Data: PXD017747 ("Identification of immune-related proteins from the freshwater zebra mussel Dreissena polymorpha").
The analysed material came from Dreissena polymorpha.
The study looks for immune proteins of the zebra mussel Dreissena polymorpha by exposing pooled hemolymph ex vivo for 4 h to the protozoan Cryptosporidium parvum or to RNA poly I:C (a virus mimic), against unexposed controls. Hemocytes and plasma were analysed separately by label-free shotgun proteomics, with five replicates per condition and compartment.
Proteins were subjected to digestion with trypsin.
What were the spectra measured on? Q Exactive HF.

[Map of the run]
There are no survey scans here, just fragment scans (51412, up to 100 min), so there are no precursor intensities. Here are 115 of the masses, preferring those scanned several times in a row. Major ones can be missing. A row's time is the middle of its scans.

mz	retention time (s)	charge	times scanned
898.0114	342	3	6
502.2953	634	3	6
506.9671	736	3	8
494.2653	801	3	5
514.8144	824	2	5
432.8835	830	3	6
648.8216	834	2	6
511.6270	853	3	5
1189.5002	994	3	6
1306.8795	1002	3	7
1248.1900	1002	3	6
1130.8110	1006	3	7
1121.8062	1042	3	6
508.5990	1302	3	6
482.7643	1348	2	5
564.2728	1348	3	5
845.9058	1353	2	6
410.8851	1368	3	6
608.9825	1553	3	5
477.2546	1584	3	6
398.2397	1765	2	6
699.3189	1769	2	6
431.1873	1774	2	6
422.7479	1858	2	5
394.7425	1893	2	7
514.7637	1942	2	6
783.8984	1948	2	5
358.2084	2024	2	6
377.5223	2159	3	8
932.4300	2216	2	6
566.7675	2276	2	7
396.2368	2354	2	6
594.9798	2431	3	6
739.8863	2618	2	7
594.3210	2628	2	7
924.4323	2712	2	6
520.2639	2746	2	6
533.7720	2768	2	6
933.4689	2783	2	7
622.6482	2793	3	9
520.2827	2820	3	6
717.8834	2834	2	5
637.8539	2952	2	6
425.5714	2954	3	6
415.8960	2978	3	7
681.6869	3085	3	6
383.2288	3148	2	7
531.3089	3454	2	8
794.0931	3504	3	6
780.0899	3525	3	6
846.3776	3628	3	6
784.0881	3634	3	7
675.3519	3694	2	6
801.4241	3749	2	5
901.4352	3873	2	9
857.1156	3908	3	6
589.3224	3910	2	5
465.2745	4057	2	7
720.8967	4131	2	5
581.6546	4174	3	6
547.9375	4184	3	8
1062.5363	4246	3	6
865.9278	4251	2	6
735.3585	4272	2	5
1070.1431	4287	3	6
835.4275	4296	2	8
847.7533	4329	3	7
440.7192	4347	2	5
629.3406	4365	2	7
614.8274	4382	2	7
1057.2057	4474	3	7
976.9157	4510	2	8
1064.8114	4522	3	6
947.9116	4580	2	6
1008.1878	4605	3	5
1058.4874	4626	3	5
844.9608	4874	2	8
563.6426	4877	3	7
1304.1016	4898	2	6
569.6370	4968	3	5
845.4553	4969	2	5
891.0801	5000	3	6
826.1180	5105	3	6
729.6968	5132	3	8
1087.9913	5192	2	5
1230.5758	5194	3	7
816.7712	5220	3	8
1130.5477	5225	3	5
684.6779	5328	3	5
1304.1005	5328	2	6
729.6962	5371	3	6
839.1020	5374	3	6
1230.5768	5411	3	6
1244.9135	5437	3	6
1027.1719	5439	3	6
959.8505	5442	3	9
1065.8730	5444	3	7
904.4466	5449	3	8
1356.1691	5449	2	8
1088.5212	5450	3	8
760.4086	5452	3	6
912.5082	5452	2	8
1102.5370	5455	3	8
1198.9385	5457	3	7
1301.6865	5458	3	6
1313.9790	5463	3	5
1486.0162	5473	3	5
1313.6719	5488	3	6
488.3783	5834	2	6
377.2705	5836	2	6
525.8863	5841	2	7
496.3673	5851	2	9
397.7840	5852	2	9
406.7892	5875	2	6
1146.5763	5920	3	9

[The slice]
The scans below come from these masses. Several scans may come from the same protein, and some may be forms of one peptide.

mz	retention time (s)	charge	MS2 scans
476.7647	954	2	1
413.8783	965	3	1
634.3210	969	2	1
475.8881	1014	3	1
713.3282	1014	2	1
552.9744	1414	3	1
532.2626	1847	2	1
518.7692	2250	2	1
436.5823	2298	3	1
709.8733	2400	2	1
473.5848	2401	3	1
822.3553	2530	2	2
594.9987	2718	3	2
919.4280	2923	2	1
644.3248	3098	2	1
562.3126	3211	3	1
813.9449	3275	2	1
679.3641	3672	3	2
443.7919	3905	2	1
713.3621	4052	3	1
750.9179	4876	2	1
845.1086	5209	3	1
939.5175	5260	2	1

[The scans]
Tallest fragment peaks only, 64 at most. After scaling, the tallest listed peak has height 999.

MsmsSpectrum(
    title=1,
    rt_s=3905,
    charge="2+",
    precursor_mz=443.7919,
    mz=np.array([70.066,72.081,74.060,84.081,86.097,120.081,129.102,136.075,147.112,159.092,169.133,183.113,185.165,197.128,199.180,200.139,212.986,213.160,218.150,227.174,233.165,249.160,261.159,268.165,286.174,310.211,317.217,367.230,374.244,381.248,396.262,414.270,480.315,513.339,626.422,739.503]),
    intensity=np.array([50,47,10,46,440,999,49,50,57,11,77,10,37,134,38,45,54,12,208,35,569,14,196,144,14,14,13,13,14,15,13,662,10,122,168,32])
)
Peak identities: 147.112 = y1 +K, 218.150 = y2 +A, 317.217 = y3 +V, 414.270 = y4 +P, 513.339 = y5 +V, 626.422 = y6 +L, 739.503 = y7 +L, 261.159 = b2 +FL, 374.244 = b3 +L, 129.102 = y1-H2O, 200.139 = y2-H2O, 396.262 = y4-H2O, 233.165 = a2, 169.133 = int(VP-CO), 185.165 = int(LV-CO), 197.128 = int(VP), 199.180 = int(LL-CO), 213.160 = int(LV), 227.174 = int(LL), 268.165 = int(PVA), 310.211 = int(LVP), 70.066 = imm(P), 72.081 = imm(V), 84.081 = imm(K-NH3), 86.097 = imm(L/I), 120.081 = imm(F)
Best match: FLLVPVAK (99%)
Protein: Protein HTATIP2 (DPMN_006540, A0A9D4RXK1)

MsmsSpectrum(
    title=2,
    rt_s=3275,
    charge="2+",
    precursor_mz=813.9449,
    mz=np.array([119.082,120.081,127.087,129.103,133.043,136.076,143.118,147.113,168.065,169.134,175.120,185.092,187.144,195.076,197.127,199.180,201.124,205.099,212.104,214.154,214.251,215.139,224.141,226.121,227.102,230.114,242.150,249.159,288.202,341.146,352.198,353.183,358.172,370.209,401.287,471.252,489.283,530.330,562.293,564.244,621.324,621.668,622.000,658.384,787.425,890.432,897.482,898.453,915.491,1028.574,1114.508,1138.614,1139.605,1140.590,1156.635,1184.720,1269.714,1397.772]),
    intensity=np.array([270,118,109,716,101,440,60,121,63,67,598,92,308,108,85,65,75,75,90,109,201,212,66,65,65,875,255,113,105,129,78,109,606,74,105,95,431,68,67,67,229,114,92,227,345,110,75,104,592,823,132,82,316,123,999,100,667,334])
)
Peak identities: 175.120 = y1 +R, 288.202 = y2 +I, 401.287 = y3 +I, 530.330 = y4 +E, 658.384 = y5 +Q, 787.425 = y6 +E, 915.491 = y7 +Q, 1028.574 = y8 +L, 1156.635 = y9 +Q, 1269.714 = y10 +I, 1397.772 = y11 +Q, 230.114 = b2 +TQ, 358.172 = b3 +Q, 471.252 = b4 +I, 897.482 = y7-H2O, 898.453 = y7-NH3, 1138.614 = y9-H2O, 1139.605 = y9-NH3, 212.104 = b2-H2O, 341.146 = b3-NH3, 214.154 = int(QI-CO), 242.150 = int(QI), 370.209 = int(QQI)
Best match: TQQIQLQEQEIIR (99%)
Protein: Band 7 domain-containing protein (DPMN_150656, A0A9D4FI36)

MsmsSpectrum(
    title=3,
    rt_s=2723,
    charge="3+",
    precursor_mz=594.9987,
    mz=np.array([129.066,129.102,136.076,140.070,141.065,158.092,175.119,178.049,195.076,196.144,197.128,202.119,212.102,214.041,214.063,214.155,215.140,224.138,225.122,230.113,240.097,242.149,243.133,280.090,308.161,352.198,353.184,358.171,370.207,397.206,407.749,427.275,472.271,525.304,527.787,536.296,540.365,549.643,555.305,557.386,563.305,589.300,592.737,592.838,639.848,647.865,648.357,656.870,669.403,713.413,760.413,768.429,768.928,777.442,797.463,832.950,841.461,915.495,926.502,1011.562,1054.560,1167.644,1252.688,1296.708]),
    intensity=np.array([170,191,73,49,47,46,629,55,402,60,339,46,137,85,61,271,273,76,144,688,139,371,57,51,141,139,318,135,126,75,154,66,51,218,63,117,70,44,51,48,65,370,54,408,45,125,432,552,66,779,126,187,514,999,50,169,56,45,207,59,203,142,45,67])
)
Compared with scan 2, the neutral mass is about 156.10 Da heavier. The peaks in common include scan 2's b2, b3 and y1. Shifted by that mass: that scan's y3 to 557.386 (y4 here).
Peak identities: 175.119 = y1 +R, 557.386 = y4 +IIR, 407.749 = y6^2+ +QE, 472.271 = y7^2+ +E, 536.296 = y8^2+ +Q, 592.838 = y9^2+ +L, 656.870 = y10^2+ +Q, 713.413 = y11^2+ +I, 777.442 = y12^2+ +Q, 841.461 = y13^2+ +Q, 230.113 = b2 +TQ, 358.171 = b3 +Q, 158.092 = y1-NH3, 427.275 = y3-NH3, 540.365 = y4-NH3, 669.403 = y5-NH3, 797.463 = y6-NH3, 926.502 = y7-NH3, 1054.560 = y8-NH3, 527.787 = y8-NH3^2+, 1167.644 = y9-NH3, 647.865 = y10-H2O^2+, 648.357 = y10-NH3^2+, 768.429 = y12-H2O^2+, 768.928 = y12-NH3^2+, 832.950 = y13-NH3^2+, 212.102 = b2-H2O, 202.119 = a2, 214.155 = int(QI-CO), 215.140 = int(EI-CO), 225.122 = int(EI-H2O), 242.149 = int(QI), 243.133 = int(EI), 370.207 = int(QQI)
Best match: TQQIQLQEQEIIRR (99%)
Protein: Band 7 domain-containing protein (DPMN_150656, A0A9D4FI36)

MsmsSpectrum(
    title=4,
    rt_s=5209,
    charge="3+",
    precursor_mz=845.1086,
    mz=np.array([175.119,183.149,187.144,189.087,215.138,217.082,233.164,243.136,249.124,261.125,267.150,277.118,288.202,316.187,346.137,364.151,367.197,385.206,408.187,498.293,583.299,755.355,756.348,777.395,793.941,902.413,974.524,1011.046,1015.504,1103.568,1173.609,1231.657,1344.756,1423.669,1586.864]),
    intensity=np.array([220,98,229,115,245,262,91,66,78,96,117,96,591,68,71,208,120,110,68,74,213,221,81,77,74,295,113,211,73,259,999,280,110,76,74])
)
Peak identities: 175.119 = y1 +R, 288.202 = y2 +L, 974.524 = y8, 1103.568 = y9 +E, 1231.657 = y10 +K, 1344.756 = y11 +L, 1586.864 = y13 +EL, 793.941 = y13^2+, 1011.046 = y17^2+, 217.082 = b2 +TD, 364.151 = b3 +F, 346.137 = b3-H2O, 189.087 = a2, 215.138 = int(IE-CO), 243.136 = int(IE)
Best match: TDFFSSFIELLKEQSEVKDLR selected as M+2 (99%)
Protein: polynucleotide adenylyltransferase (DPMN_097541, A0A9D4LDG8)

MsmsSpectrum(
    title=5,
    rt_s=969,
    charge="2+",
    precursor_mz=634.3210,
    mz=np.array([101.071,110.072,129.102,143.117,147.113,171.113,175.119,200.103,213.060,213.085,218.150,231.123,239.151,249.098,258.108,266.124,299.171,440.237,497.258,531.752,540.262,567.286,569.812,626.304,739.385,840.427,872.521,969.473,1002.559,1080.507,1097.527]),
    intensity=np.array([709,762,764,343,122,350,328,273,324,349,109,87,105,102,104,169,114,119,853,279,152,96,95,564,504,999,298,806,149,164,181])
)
Peak identities: 175.119 = y1 +R, 440.237 = y3 +HQ, 497.258 = y4 +G, 626.304 = y5 +E, 739.385 = y6 +L, 840.427 = y7 +T, 969.473 = y8 +E, 1097.527 = y9 +Q, 171.113 = b2 +VA, 299.171 = b3 +Q, 1080.507 = y9-NH3, 540.262 = y9-H2O^2+, 143.117 = a2, 200.103 = int(AQ), 258.108 = int(QE), 266.124 = int(HQ), 101.071 = imm(Q), 110.072 = imm(H)
Best match: VAQETLEGHQR (99%)
Protein: Band 7 domain-containing protein (DPMN_150656, A0A9D4FI36)

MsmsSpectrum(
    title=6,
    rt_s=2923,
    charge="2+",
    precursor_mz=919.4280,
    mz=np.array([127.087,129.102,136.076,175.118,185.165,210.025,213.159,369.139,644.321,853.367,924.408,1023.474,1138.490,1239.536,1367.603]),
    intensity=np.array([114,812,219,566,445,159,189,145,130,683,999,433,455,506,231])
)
Peak identities: 175.118 = y1 +R, 853.367 = y7, 924.408 = y8 +A, 1023.474 = y9 +V, 1138.490 = y10 +D, 1239.536 = y11 +T, 1367.603 = y12 +Q, 213.159 = b2 +VL, 185.165 = a2
Best match: VLEEQTDVASMTQAC[Carbamidomethyl]R (99%)
Protein: Uncharacterized protein (DPMN_181917, A0A9D4I448)

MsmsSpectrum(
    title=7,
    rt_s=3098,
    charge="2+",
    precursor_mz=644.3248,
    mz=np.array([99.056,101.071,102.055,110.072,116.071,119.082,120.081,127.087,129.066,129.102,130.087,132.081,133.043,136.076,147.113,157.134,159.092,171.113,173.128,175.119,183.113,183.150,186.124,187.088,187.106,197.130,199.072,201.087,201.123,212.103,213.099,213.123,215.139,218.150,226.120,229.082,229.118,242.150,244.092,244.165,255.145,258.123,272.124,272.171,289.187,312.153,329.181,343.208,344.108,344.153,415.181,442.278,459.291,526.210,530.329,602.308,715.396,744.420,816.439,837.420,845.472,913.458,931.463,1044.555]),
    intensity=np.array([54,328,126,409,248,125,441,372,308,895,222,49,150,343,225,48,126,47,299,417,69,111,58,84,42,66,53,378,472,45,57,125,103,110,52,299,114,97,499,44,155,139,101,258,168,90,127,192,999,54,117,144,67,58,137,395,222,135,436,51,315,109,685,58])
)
Peak identities: 175.119 = y1 +R, 272.171 = y2 +P, 343.208 = y3 +A, 442.278 = y4 +V, 602.308 = y5 +C[Carbamidomethyl], 715.396 = y6 +L, 816.439 = y7 +T, 931.463 = y8 +D, 1044.555 = y9 +I, 129.066 = b2 +GA, 244.092 = b3 +D, 255.145 = y2-NH3, 913.458 = y8-H2O, 101.071 = a2, 415.181 = int(ADID), 133.043 = imm(C(cam))
Best match: GADIDTLC[Carbamidomethyl]VAPR (99%)
Protein: polynucleotide adenylyltransferase (DPMN_097541, A0A9D4LDG8)

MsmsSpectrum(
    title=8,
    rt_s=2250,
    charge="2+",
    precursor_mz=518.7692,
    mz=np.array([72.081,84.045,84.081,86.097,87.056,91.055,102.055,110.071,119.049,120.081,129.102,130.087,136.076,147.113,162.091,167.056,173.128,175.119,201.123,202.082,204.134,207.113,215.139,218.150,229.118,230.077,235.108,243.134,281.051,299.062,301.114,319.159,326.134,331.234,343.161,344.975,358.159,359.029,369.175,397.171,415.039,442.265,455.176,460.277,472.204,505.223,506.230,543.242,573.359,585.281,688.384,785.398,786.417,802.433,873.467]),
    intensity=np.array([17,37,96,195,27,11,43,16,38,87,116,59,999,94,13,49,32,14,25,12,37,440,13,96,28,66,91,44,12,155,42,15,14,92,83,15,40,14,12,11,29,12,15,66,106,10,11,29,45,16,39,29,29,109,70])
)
Peak identities: 147.113 = y1 +K, 218.150 = y2 +A, 331.234 = y3 +I, 460.277 = y4 +E, 573.359 = y5 +I, 688.384 = y6 +D, 802.433 = y7 +N, 873.467 = y8 +A, 235.108 = b2 +YA, 129.102 = y1-H2O, 130.087 = y1-NH3, 201.123 = y2-NH3, 442.265 = y4-H2O, 785.398 = y7-NH3, 207.113 = a2, 202.082 = int(ND-CO), 215.139 = int(IE-CO), 229.118 = int(DI), 230.077 = int(ND), 243.134 = int(IE), 301.114 = int(AND), 343.161 = int(NDI), 358.159 = int(DIE), 472.204 = int(NDIE), 84.045 = imm(E-H2O), 84.081 = imm(K-NH3), 86.097 = imm(L/I), 87.056 = imm(N), 102.055 = imm(E), 136.076 = imm(Y)
Best match: YANDIEIAK (99%)
Protein: Band 7 domain-containing protein (DPMN_150656, A0A9D4FI36)

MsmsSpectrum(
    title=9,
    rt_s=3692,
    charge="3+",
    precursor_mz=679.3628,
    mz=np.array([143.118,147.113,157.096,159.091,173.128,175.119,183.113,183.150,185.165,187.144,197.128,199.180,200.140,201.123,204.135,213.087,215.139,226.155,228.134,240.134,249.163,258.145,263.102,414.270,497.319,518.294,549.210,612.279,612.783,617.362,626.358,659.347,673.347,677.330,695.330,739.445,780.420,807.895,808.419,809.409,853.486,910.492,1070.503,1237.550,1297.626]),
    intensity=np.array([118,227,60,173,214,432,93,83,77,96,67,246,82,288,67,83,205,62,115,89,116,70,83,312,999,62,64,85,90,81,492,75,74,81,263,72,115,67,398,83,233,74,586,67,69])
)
Peak identities: 175.119 = y1 +R, 497.319 = y4 +PPK, 249.163 = y4^2+, 626.358 = y5 +E, 739.445 = y6 +L, 853.486 = y7 +N, 695.330 = b6, 808.419 = b7 +I, 1070.503 = b9 +FD, 1297.626 = b11 +LN, 677.330 = b6-H2O, 780.420 = a7, 673.347 = precursor-H2O^3+, 173.128 = int(SI-CO), 183.113 = int(SI-H2O), 200.140 = int(LN-CO), 201.123 = int(SI), 226.155 = int(PK), 228.134 = int(LN), 263.102 = int(FD)
Best match: RPC[Carbamidomethyl]PPSIFDLNLEPPKR (99%)
Protein: Uncharacterized protein (DPMN_106335, A0A9D4K4S5)

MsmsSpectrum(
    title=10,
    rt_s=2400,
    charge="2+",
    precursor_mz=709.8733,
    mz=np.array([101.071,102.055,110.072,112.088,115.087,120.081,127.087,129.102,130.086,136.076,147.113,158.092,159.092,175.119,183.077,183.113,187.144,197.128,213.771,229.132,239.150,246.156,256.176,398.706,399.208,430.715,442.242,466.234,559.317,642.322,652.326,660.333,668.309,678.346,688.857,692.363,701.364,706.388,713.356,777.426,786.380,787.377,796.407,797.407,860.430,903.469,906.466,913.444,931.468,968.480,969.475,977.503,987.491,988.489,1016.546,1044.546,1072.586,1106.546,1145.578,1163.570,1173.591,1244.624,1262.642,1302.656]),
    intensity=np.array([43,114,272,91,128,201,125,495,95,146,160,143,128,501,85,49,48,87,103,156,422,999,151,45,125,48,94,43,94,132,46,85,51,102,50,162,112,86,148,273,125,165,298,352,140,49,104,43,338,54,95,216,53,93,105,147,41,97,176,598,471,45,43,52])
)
Peak identities: 175.119 = y1 +R, 246.156 = y2 +A, 559.317 = y5 +AIE, 706.388 = y6 +F, 777.426 = y7 +A, 906.466 = y8 +E, 977.503 = y9 +A, 1106.546 = y10 +E, 1163.570 = y11 +G, 660.333 = y12^2+ +R, 256.176 = b2 +VR, 442.242 = b4 +GE, 642.322 = b6 +AE, 713.356 = b7 +A, 860.430 = b8 +F, 430.715 = b8^2+, 931.468 = b9 +A, 466.234 = b9^2+, 1044.546 = b10 +I, 1173.591 = b11 +E, 1244.624 = b12 +A, 158.092 = y1-NH3, 229.132 = y2-NH3, 1302.656 = y12-NH3, 239.150 = b2-NH3, 913.444 = b9-H2O, 903.469 = a9, 1016.546 = a10, 701.364 = precursor-NH3^2+, 102.055 = imm(E), 112.088 = imm(R-NH3), 120.081 = imm(F)
Best match: VRGEAEAFAIEAR (99%)
Protein: Band 7 domain-containing protein (DPMN_150656, A0A9D4FI36)

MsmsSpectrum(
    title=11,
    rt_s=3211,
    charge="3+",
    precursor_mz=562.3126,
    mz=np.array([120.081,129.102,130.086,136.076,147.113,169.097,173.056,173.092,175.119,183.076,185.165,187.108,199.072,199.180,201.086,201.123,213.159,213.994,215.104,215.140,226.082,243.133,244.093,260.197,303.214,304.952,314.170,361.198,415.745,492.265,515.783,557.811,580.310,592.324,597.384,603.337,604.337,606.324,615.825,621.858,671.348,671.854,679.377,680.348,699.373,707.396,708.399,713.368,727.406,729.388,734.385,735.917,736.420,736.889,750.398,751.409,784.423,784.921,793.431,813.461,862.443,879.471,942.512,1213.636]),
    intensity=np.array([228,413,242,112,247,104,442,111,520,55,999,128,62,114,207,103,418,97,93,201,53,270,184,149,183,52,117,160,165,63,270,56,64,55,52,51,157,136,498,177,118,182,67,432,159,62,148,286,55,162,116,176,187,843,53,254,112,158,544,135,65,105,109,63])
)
Peak identities: 175.119 = y1 +R, 415.745 = y7^2+, 515.783 = y9^2+ +AE, 580.310 = y10^2+ +E, 615.825 = y11^2+ +A, 680.348 = y12^2+ +E, 736.889 = y13^2+ +L, 793.431 = y14^2+ +I, 213.159 = b2 +VI, 597.384 = y5-NH3, 813.461 = y7-NH3, 671.348 = y12-H2O^2+, 784.423 = y14-H2O^2+, 784.921 = y14-NH3^2+, 708.399 = b7-H2O, 185.165 = a2, 173.092 = int(EA-CO), 183.076 = int(EA-H2O), 201.086 = int(EA), 215.140 = int(LE-CO), 243.133 = int(LE), 314.170 = int(LEA), 671.854 = y12-H2O^2+ M+1
Best match: VILEAEAESEAIRVR (99%)
Protein: Band 7 domain-containing protein (DPMN_150656, A0A9D4FI36)

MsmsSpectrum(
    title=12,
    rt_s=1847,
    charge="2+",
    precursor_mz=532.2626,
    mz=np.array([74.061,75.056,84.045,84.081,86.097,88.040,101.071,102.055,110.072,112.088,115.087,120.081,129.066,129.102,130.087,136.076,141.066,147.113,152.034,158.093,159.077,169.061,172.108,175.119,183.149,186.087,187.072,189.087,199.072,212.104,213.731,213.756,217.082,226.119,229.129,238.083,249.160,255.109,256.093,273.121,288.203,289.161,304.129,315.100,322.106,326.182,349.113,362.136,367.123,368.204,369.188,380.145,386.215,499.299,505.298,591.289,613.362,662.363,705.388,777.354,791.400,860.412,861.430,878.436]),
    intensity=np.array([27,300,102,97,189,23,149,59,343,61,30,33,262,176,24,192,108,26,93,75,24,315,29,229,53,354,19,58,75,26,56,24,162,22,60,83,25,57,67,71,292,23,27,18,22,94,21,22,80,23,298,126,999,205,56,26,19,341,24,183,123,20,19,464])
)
Peak identities: 175.119 = y1 +R, 289.161 = y3 +GG, 386.215 = y4 +P, 499.299 = y5 +I, 662.363 = y6 +Y, 791.400 = y7 +E, 878.436 = y8 +S, 186.087 = b2 +GQ, 273.121 = b3 +S, 368.204 = y4-H2O, 369.188 = y4-NH3, 169.061 = b2-NH3, 255.109 = b3-H2O, 256.093 = b3-NH3, 158.093 = a2, 189.087 = int(SE-CO), 199.072 = int(SE-H2O), 212.104 = int(PGG), 217.082 = int(SE), 362.136 = int(SEY-H2O), 380.145 = int(SEY), 84.045 = imm(E-H2O), 86.097 = imm(L/I), 101.071 = imm(Q), 102.055 = imm(E), 112.088 = imm(R-NH3), 136.076 = imm(Y)
Best match: GQSEYIPGGR (99%)
Protein: Band 7 domain-containing protein (DPMN_150656, A0A9D4FI36)

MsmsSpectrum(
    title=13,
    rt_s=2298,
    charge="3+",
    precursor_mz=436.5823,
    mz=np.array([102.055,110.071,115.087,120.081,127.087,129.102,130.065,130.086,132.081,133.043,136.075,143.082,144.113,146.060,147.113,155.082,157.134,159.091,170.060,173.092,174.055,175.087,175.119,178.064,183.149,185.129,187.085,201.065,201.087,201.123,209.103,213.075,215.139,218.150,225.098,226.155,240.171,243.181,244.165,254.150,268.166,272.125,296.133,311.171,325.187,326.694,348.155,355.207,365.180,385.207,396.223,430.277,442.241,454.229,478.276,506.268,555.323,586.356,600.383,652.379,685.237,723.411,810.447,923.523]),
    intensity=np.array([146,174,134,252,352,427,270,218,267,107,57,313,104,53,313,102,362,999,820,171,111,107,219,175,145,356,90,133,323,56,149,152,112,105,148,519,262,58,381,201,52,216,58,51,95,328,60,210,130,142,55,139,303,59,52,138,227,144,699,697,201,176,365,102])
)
Peak identities: 147.113 = y1 +K, 218.150 = y2 +A, 355.207 = y3 +H, 442.241 = y4 +S, 555.323 = y5 +L, 652.379 = y6 +P, 326.694 = y6^2+, 723.411 = y7 +A, 810.447 = y8 +S, 923.523 = y9 +I, 185.129 = b2 +IA, 385.207 = b4 +AE, 129.102 = y1-H2O, 130.086 = y1-NH3, 201.123 = y2-NH3, 157.134 = a2, 272.125 = int(AAE), 296.133 = int(SHA), 506.268 = int(PLSHA), 102.055 = imm(E), 110.071 = imm(H)
Best match: IAAEISAPLSHAK (99%)
Protein: Band 7 domain-containing protein (DPMN_150656, A0A9D4FI36)

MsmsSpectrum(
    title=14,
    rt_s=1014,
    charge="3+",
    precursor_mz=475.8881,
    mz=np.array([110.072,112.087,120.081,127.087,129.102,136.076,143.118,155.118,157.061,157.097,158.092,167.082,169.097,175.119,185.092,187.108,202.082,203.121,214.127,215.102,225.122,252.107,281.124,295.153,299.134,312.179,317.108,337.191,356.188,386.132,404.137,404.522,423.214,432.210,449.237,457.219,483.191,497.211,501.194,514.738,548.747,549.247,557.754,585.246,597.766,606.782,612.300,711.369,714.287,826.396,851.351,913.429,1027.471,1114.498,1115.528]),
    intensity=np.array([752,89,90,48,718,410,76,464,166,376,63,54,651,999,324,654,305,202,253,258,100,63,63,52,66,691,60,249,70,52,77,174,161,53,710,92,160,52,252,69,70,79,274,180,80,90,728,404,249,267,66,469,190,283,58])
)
Peak identities: 175.119 = y1 +R, 312.179 = y2 +H, 449.237 = y3 +H, 225.122 = y3^2+, 612.300 = y4 +Y, 711.369 = y5 +V, 356.188 = y5^2+, 826.396 = y6 +D, 913.429 = y7 +S, 457.219 = y7^2+, 1027.471 = y8 +N, 404.522 = y10^3+ +PS, 215.102 = b2 +VD, 158.092 = y1-NH3, 295.153 = y2-NH3, 432.210 = y3-NH3, 549.247 = y9-NH3^2+, 597.766 = y10-NH3^2+, 187.108 = a2, 157.097 = int(PS-CO), 167.082 = int(PS-H2O), 185.092 = int(PS), 202.082 = int(SN), 281.124 = int(PSN-H2O), 299.134 = int(PSN), 317.108 = int(NSD), 501.194 = int(PSNSD), 110.072 = imm(H), 112.087 = imm(R-NH3), 136.076 = imm(Y)
Best match: VDPSNSDVYHHR (99%)
Protein: Uncharacterized protein (DPMN_127737, A0A9D4H2K2)

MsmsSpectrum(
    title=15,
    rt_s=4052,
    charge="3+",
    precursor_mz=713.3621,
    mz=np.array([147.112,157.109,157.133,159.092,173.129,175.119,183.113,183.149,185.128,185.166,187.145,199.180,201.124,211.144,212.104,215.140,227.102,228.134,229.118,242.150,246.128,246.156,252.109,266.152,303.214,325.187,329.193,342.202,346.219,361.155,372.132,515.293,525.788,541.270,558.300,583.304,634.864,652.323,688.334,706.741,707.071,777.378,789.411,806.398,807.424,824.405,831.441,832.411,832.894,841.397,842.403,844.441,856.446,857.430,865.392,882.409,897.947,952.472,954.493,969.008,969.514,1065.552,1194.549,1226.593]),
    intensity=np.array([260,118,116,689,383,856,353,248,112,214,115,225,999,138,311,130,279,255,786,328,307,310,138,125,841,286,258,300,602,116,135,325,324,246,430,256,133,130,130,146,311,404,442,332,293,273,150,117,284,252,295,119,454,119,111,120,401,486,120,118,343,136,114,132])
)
Peak identities: 175.119 = y1 +R, 525.788 = y8^2+, 583.304 = y9^2+ +D, 777.378 = y12^2+ +C[Carbamidomethyl]LD, 841.397 = y13^2+ +Q, 897.947 = y14^2+ +L, 954.493 = y15^2+ +I, 229.118 = b2 +DL, 342.202 = b3 +I, 856.446 = b7, 157.109 = y1-H2O, 832.411 = y13-H2O^2+, 832.894 = y13-NH3^2+, 201.124 = a2
Best match: DLILQC[Carbamidomethyl]LDDKDESIRFR selected as M+2 (99%)
Protein: AP-3 complex subunit delta domain-containing protein (DPMN_085914, A0A9D4BKP6)

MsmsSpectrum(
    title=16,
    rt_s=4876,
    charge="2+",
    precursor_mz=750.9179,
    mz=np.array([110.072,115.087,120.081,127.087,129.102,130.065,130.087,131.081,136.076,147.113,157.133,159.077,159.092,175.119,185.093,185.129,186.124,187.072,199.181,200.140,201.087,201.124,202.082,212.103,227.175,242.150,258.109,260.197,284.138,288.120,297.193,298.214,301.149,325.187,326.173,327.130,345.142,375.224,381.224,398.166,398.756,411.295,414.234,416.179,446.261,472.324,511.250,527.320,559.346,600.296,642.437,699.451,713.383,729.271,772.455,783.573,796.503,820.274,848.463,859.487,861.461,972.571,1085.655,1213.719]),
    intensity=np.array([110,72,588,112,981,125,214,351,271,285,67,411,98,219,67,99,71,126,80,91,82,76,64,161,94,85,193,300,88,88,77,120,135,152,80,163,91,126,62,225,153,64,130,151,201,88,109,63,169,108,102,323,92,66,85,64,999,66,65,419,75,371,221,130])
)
Peak identities: 147.113 = y1 +K, 260.197 = y2 +I, 375.224 = y3 +D, 446.261 = y4 +A, 559.346 = y5 +L, 772.455 = y7 +NV, 859.487 = y8 +S, 972.571 = y9 +L, 1085.655 = y10 +L, 1213.719 = y12 +GA, 159.077 = b2 +SA, 288.120 = b3 +E, 345.142 = b4 +G, 416.179 = b5 +A, 129.102 = y1-H2O, 130.087 = y1-NH3, 327.130 = b4-H2O, 398.166 = b5-H2O, 511.250 = b6-H2O, 131.081 = a2, 242.150 = int(GAL), 258.109 = int(AEG), 298.214 = int(ALL), 301.149 = int(SNV), 414.234 = int(LSNV)
Best match: SAEGALLSNVLADIK (99%)
Protein: AP-3 complex subunit delta domain-containing protein (DPMN_085914, A0A9D4BKP6)

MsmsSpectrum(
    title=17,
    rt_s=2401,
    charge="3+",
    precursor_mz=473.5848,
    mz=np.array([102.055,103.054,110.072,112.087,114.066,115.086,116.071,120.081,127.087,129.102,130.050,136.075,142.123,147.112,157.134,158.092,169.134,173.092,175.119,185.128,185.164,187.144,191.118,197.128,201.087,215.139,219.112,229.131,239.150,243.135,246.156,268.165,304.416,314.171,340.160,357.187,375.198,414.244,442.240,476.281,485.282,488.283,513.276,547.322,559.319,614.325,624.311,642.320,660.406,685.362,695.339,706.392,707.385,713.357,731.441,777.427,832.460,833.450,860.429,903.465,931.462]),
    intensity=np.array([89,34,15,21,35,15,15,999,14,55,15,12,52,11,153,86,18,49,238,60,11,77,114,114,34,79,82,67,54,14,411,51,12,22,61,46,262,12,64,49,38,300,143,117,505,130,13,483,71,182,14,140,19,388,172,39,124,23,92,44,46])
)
The same neutral mass as scan 10, at another charge and at about the same time. Recurring here: scan 10's b7, b8, b9, y1, y2, y5, y6 and y7.
Peak identities: 175.119 = y1 +R, 246.156 = y2 +A, 375.198 = y3 +E, 488.283 = y4 +I, 559.319 = y5 +A, 706.392 = y6 +F, 777.427 = y7 +A, 442.240 = b4, 513.276 = b5 +A, 642.320 = b6 +E, 713.357 = b7 +A, 357.187 = b7^2+, 860.429 = b8 +F, 931.462 = b9 +A, 158.092 = y1-NH3, 229.131 = y2-NH3, 239.150 = b2-NH3, 120.081 = b2-NH3^2+, 624.311 = b6-H2O, 414.244 = a4, 485.282 = a5, 614.325 = a6, 685.362 = a7, 903.465 = a9, 157.134 = int(AI-CO), 173.092 = int(EA-CO), 185.128 = int(AI), 191.118 = int(AF-CO), 201.087 = int(EA), 215.139 = int(IE-CO), 219.112 = int(AF), 243.135 = int(IE), 314.171 = int(AIE), 102.055 = imm(E), 112.087 = imm(R-NH3)
Best match: VRGEAEAFAIEAR (99%)
Protein: Band 7 domain-containing protein (DPMN_150656, A0A9D4FI36)

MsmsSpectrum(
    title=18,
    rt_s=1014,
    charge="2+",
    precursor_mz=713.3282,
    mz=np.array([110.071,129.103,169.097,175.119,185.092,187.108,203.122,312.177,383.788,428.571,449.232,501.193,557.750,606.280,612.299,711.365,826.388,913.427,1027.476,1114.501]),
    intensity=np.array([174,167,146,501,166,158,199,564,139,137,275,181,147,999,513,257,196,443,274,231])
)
Same neutral mass as scan 14, at another charge and at about the same time. Recurring here: scan 14's y1, y2, y3, y4, y5, y6, y7 and y8.
Peak identities: 175.119 = y1 +R, 312.177 = y2 +H, 449.232 = y3 +H, 612.299 = y4 +Y, 711.365 = y5 +V, 826.388 = y6 +D, 913.427 = y7 +S, 1027.476 = y8 +N, 606.280 = y10^2+ +PS, 557.750 = b10^2+, 187.108 = a2, 185.092 = int(PS), 501.193 = int(PSNSD), 110.071 = imm(H)
Best match: VDPSNSDVYHHR (99%)
Protein: Uncharacterized protein (DPMN_127737, A0A9D4H2K2)

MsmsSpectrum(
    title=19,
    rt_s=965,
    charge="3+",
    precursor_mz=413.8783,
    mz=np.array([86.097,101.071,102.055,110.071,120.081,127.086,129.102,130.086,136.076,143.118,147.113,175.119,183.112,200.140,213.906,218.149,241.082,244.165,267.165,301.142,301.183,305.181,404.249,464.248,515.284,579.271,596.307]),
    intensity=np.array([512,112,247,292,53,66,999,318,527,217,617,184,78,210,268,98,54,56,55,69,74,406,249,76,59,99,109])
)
Peak identities: 147.113 = y1 +K, 218.149 = y2 +A, 305.181 = y3 +S, 404.249 = y4 +V, 200.140 = b2 +KA, 301.183 = b3 +T, 464.248 = b4 +Y, 579.271 = b5 +D, 129.102 = y1-H2O, 130.086 = y1-NH3, 515.284 = y5-H2O, 183.112 = b2-NH3, 101.071 = imm(Q), 102.055 = imm(E), 136.076 = imm(Y)
Best match: KATYDQEVSAK (99%)
Protein: Band 7 domain-containing protein (DPMN_150656, A0A9D4FI36)

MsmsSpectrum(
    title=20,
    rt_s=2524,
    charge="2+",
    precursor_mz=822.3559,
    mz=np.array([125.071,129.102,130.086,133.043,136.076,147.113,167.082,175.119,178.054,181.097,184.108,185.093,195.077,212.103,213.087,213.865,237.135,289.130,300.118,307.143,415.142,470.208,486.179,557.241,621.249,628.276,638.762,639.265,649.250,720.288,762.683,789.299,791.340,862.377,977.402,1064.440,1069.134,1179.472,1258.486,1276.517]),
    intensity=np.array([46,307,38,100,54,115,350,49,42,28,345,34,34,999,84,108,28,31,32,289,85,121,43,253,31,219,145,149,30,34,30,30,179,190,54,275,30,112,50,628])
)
Peak identities: nothing assigned
Best match: no confident match

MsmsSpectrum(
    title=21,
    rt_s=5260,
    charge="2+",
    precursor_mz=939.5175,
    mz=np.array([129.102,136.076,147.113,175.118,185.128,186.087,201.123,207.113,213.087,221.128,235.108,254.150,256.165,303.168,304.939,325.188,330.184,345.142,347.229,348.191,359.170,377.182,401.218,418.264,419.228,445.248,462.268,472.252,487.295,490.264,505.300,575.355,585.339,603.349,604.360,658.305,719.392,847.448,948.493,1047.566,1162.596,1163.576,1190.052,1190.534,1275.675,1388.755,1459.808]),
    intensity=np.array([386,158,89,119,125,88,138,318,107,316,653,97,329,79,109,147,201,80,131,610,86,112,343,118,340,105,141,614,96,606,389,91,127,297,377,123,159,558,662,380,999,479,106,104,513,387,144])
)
Peak identities: 147.113 = y1 +K, 347.229 = y3 +TV, 418.264 = y4 +A, 505.300 = y5 +S, 604.360 = y6 +V, 719.392 = y7 +D, 847.448 = y9 +GA, 948.493 = y10 +T, 1047.566 = y11 +V, 1162.596 = y12 +D, 1275.675 = y13 +I, 1388.755 = y14 +L, 1459.808 = y15 +A, 235.108 = b2 +SF, 348.191 = b3 +L, 419.228 = b4 +A, 490.264 = b5 +A, 603.349 = b6 +L, 129.102 = y1-H2O, 487.295 = y5-H2O, 330.184 = b3-H2O, 401.218 = b4-H2O, 472.252 = b5-H2O, 585.339 = b6-H2O, 207.113 = a2, 462.268 = a5, 575.355 = a6, 185.128 = int(LA), 201.123 = int(VT), 256.165 = int(LAA), 345.142 = int(TGAD)
Best match: SFLAALIDVTGADVSATVK (99%)
Protein: Uncharacterized protein (DPMN_097157, A0A9D4R5G6)

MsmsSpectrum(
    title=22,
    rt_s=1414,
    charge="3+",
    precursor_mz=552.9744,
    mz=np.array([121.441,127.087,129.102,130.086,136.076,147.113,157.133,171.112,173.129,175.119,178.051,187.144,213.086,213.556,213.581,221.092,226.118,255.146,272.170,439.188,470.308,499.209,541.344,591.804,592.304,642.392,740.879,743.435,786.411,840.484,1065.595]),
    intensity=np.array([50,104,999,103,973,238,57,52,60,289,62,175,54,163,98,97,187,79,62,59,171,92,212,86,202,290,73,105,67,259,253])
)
Peak identities: 175.119 = y1 +R, 272.170 = y2 +P, 470.308 = y4 +VV, 541.344 = y5 +A, 642.392 = y6 +T, 743.435 = y7 +T, 840.484 = y8 +P, 1065.595 = y10 +PQ, 221.092 = b2 +YG, 592.304 = b5 +DKK, 255.146 = y2-NH3, 171.112 = int(AV), 226.118 = int(PQ), 136.076 = imm(Y)
Best match: YGDKKPQPTTAVVPR (99%)
Protein: TAR DNA-binding protein 43 (DPMN_175724, A0A9D4E8P3)

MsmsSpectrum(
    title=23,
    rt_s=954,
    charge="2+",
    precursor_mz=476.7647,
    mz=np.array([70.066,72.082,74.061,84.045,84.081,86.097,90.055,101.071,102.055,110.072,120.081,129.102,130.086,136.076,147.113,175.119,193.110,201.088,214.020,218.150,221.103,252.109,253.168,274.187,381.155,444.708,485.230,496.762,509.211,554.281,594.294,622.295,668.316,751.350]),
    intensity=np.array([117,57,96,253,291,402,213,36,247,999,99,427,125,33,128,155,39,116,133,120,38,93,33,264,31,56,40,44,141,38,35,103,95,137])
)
Peak identities: 147.113 = y1 +K, 218.150 = y2 +A, 252.109 = b2 +HN, 381.155 = b3 +E, 509.211 = b4 +Q, 622.295 = b5 +I, 129.102 = y1-H2O, 130.086 = y1-NH3, 84.045 = imm(E-H2O), 84.081 = imm(K-NH3), 86.097 = imm(L/I), 101.071 = imm(Q), 102.055 = imm(E), 110.072 = imm(H)
Best match: HNEQILAK (90%)
Protein: Uncharacterized protein (DPMN_106335, A0A9D4K4S5)

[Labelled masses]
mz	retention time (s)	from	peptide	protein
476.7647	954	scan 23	HNEQILAK	Uncharacterized protein (A0A9D4K4S5)
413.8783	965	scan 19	KATYDQEVSAK	Band 7 domain-containing protein (A0A9D4FI36)
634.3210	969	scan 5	VAQETLEGHQR	Band 7 domain-containing protein (A0A9D4FI36)
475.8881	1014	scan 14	VDPSNSDVYHHR	Uncharacterized protein (A0A9D4H2K2)
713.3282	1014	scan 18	VDPSNSDVYHHR	Uncharacterized protein (A0A9D4H2K2)
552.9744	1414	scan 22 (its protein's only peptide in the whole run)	YGDKKPQPTTAVVPR	TAR DNA-binding protein 43 (A0A9D4E8P3) (rests on one peptide)
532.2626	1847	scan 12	GQSEYIPGGR	Band 7 domain-containing protein (A0A9D4FI36)
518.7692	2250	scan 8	YANDIEIAK	Band 7 domain-containing protein (A0A9D4FI36)
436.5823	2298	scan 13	IAAEISAPLSHAK	Band 7 domain-containing protein (A0A9D4FI36)
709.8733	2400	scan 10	VRGEAEAFAIEAR	Band 7 domain-containing protein (A0A9D4FI36)
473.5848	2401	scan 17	VRGEAEAFAIEAR	Band 7 domain-containing protein (A0A9D4FI36)
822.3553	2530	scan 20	unknown	-
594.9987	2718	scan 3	TQQIQLQEQEIIRR	Band 7 domain-containing protein (A0A9D4FI36)
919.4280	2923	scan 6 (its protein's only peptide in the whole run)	VLEEQTDVASMTQAC[Carbamidomethyl]R	Uncharacterized protein (A0A9D4I448) (rests on one peptide)
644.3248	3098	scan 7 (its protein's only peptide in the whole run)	GADIDTLC[Carbamidomethyl]VAPR	polynucleotide adenylyltransferase (A0A9D4LDG8) (rests on one peptide)
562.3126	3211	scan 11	VILEAEAESEAIRVR	Band 7 domain-containing protein (A0A9D4FI36)
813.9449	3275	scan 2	TQQIQLQEQEIIR	Band 7 domain-containing protein (A0A9D4FI36)
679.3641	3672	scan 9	RPC[Carbamidomethyl]PPSIFDLNLEPPKR	Uncharacterized protein (A0A9D4K4S5)
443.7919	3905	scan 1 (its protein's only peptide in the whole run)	FLLVPVAK	Protein HTATIP2 (A0A9D4RXK1) (rests on one peptide)
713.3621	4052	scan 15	DLILQC[Carbamidomethyl]LDDKDESIRFR selected as M+2	AP-3 complex subunit delta domain-containing protein (A0A9D4BKP6)
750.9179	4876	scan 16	SAEGALLSNVLADIK	AP-3 complex subunit delta domain-containing protein (A0A9D4BKP6)
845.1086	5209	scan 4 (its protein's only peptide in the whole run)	TDFFSSFIELLKEQSEVKDLR selected as M+2	polynucleotide adenylyltransferase (A0A9D4LDG8) (rests on one peptide)
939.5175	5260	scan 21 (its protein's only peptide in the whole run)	SFLAALIDVTGADVSATVK	Uncharacterized protein (A0A9D4R5G6) (rests on one peptide)

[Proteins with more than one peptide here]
- Scans 2, 3, 5, 8, 10, 11, 12, 13, 17 and 19: 9 peptides of Band 7 domain-containing protein (DPMN_150656, A0A9D4FI36). These scans cover residues 20-29, 100-110, 204-212, 221-231, 263-276, 306-331 and 365-377 of its 428 residues.
- Scans 4 and 7: 2 peptides of polynucleotide adenylyltransferase (DPMN_097541, A0A9D4LDG8). These scans cover residues 119-130 and 135-155 of its 724 residues.
- Scans 9 and 23: 2 peptides of Uncharacterized protein (DPMN_106335, A0A9D4K4S5). These scans cover residues 69-76 and 121-137 of its 302 residues.
- Scans 15 and 16: 2 peptides of AP-3 complex subunit delta domain-containing protein (DPMN_085914, A0A9D4BKP6). These scans cover residues 354-370 and 1261-1275 of its 1283 residues.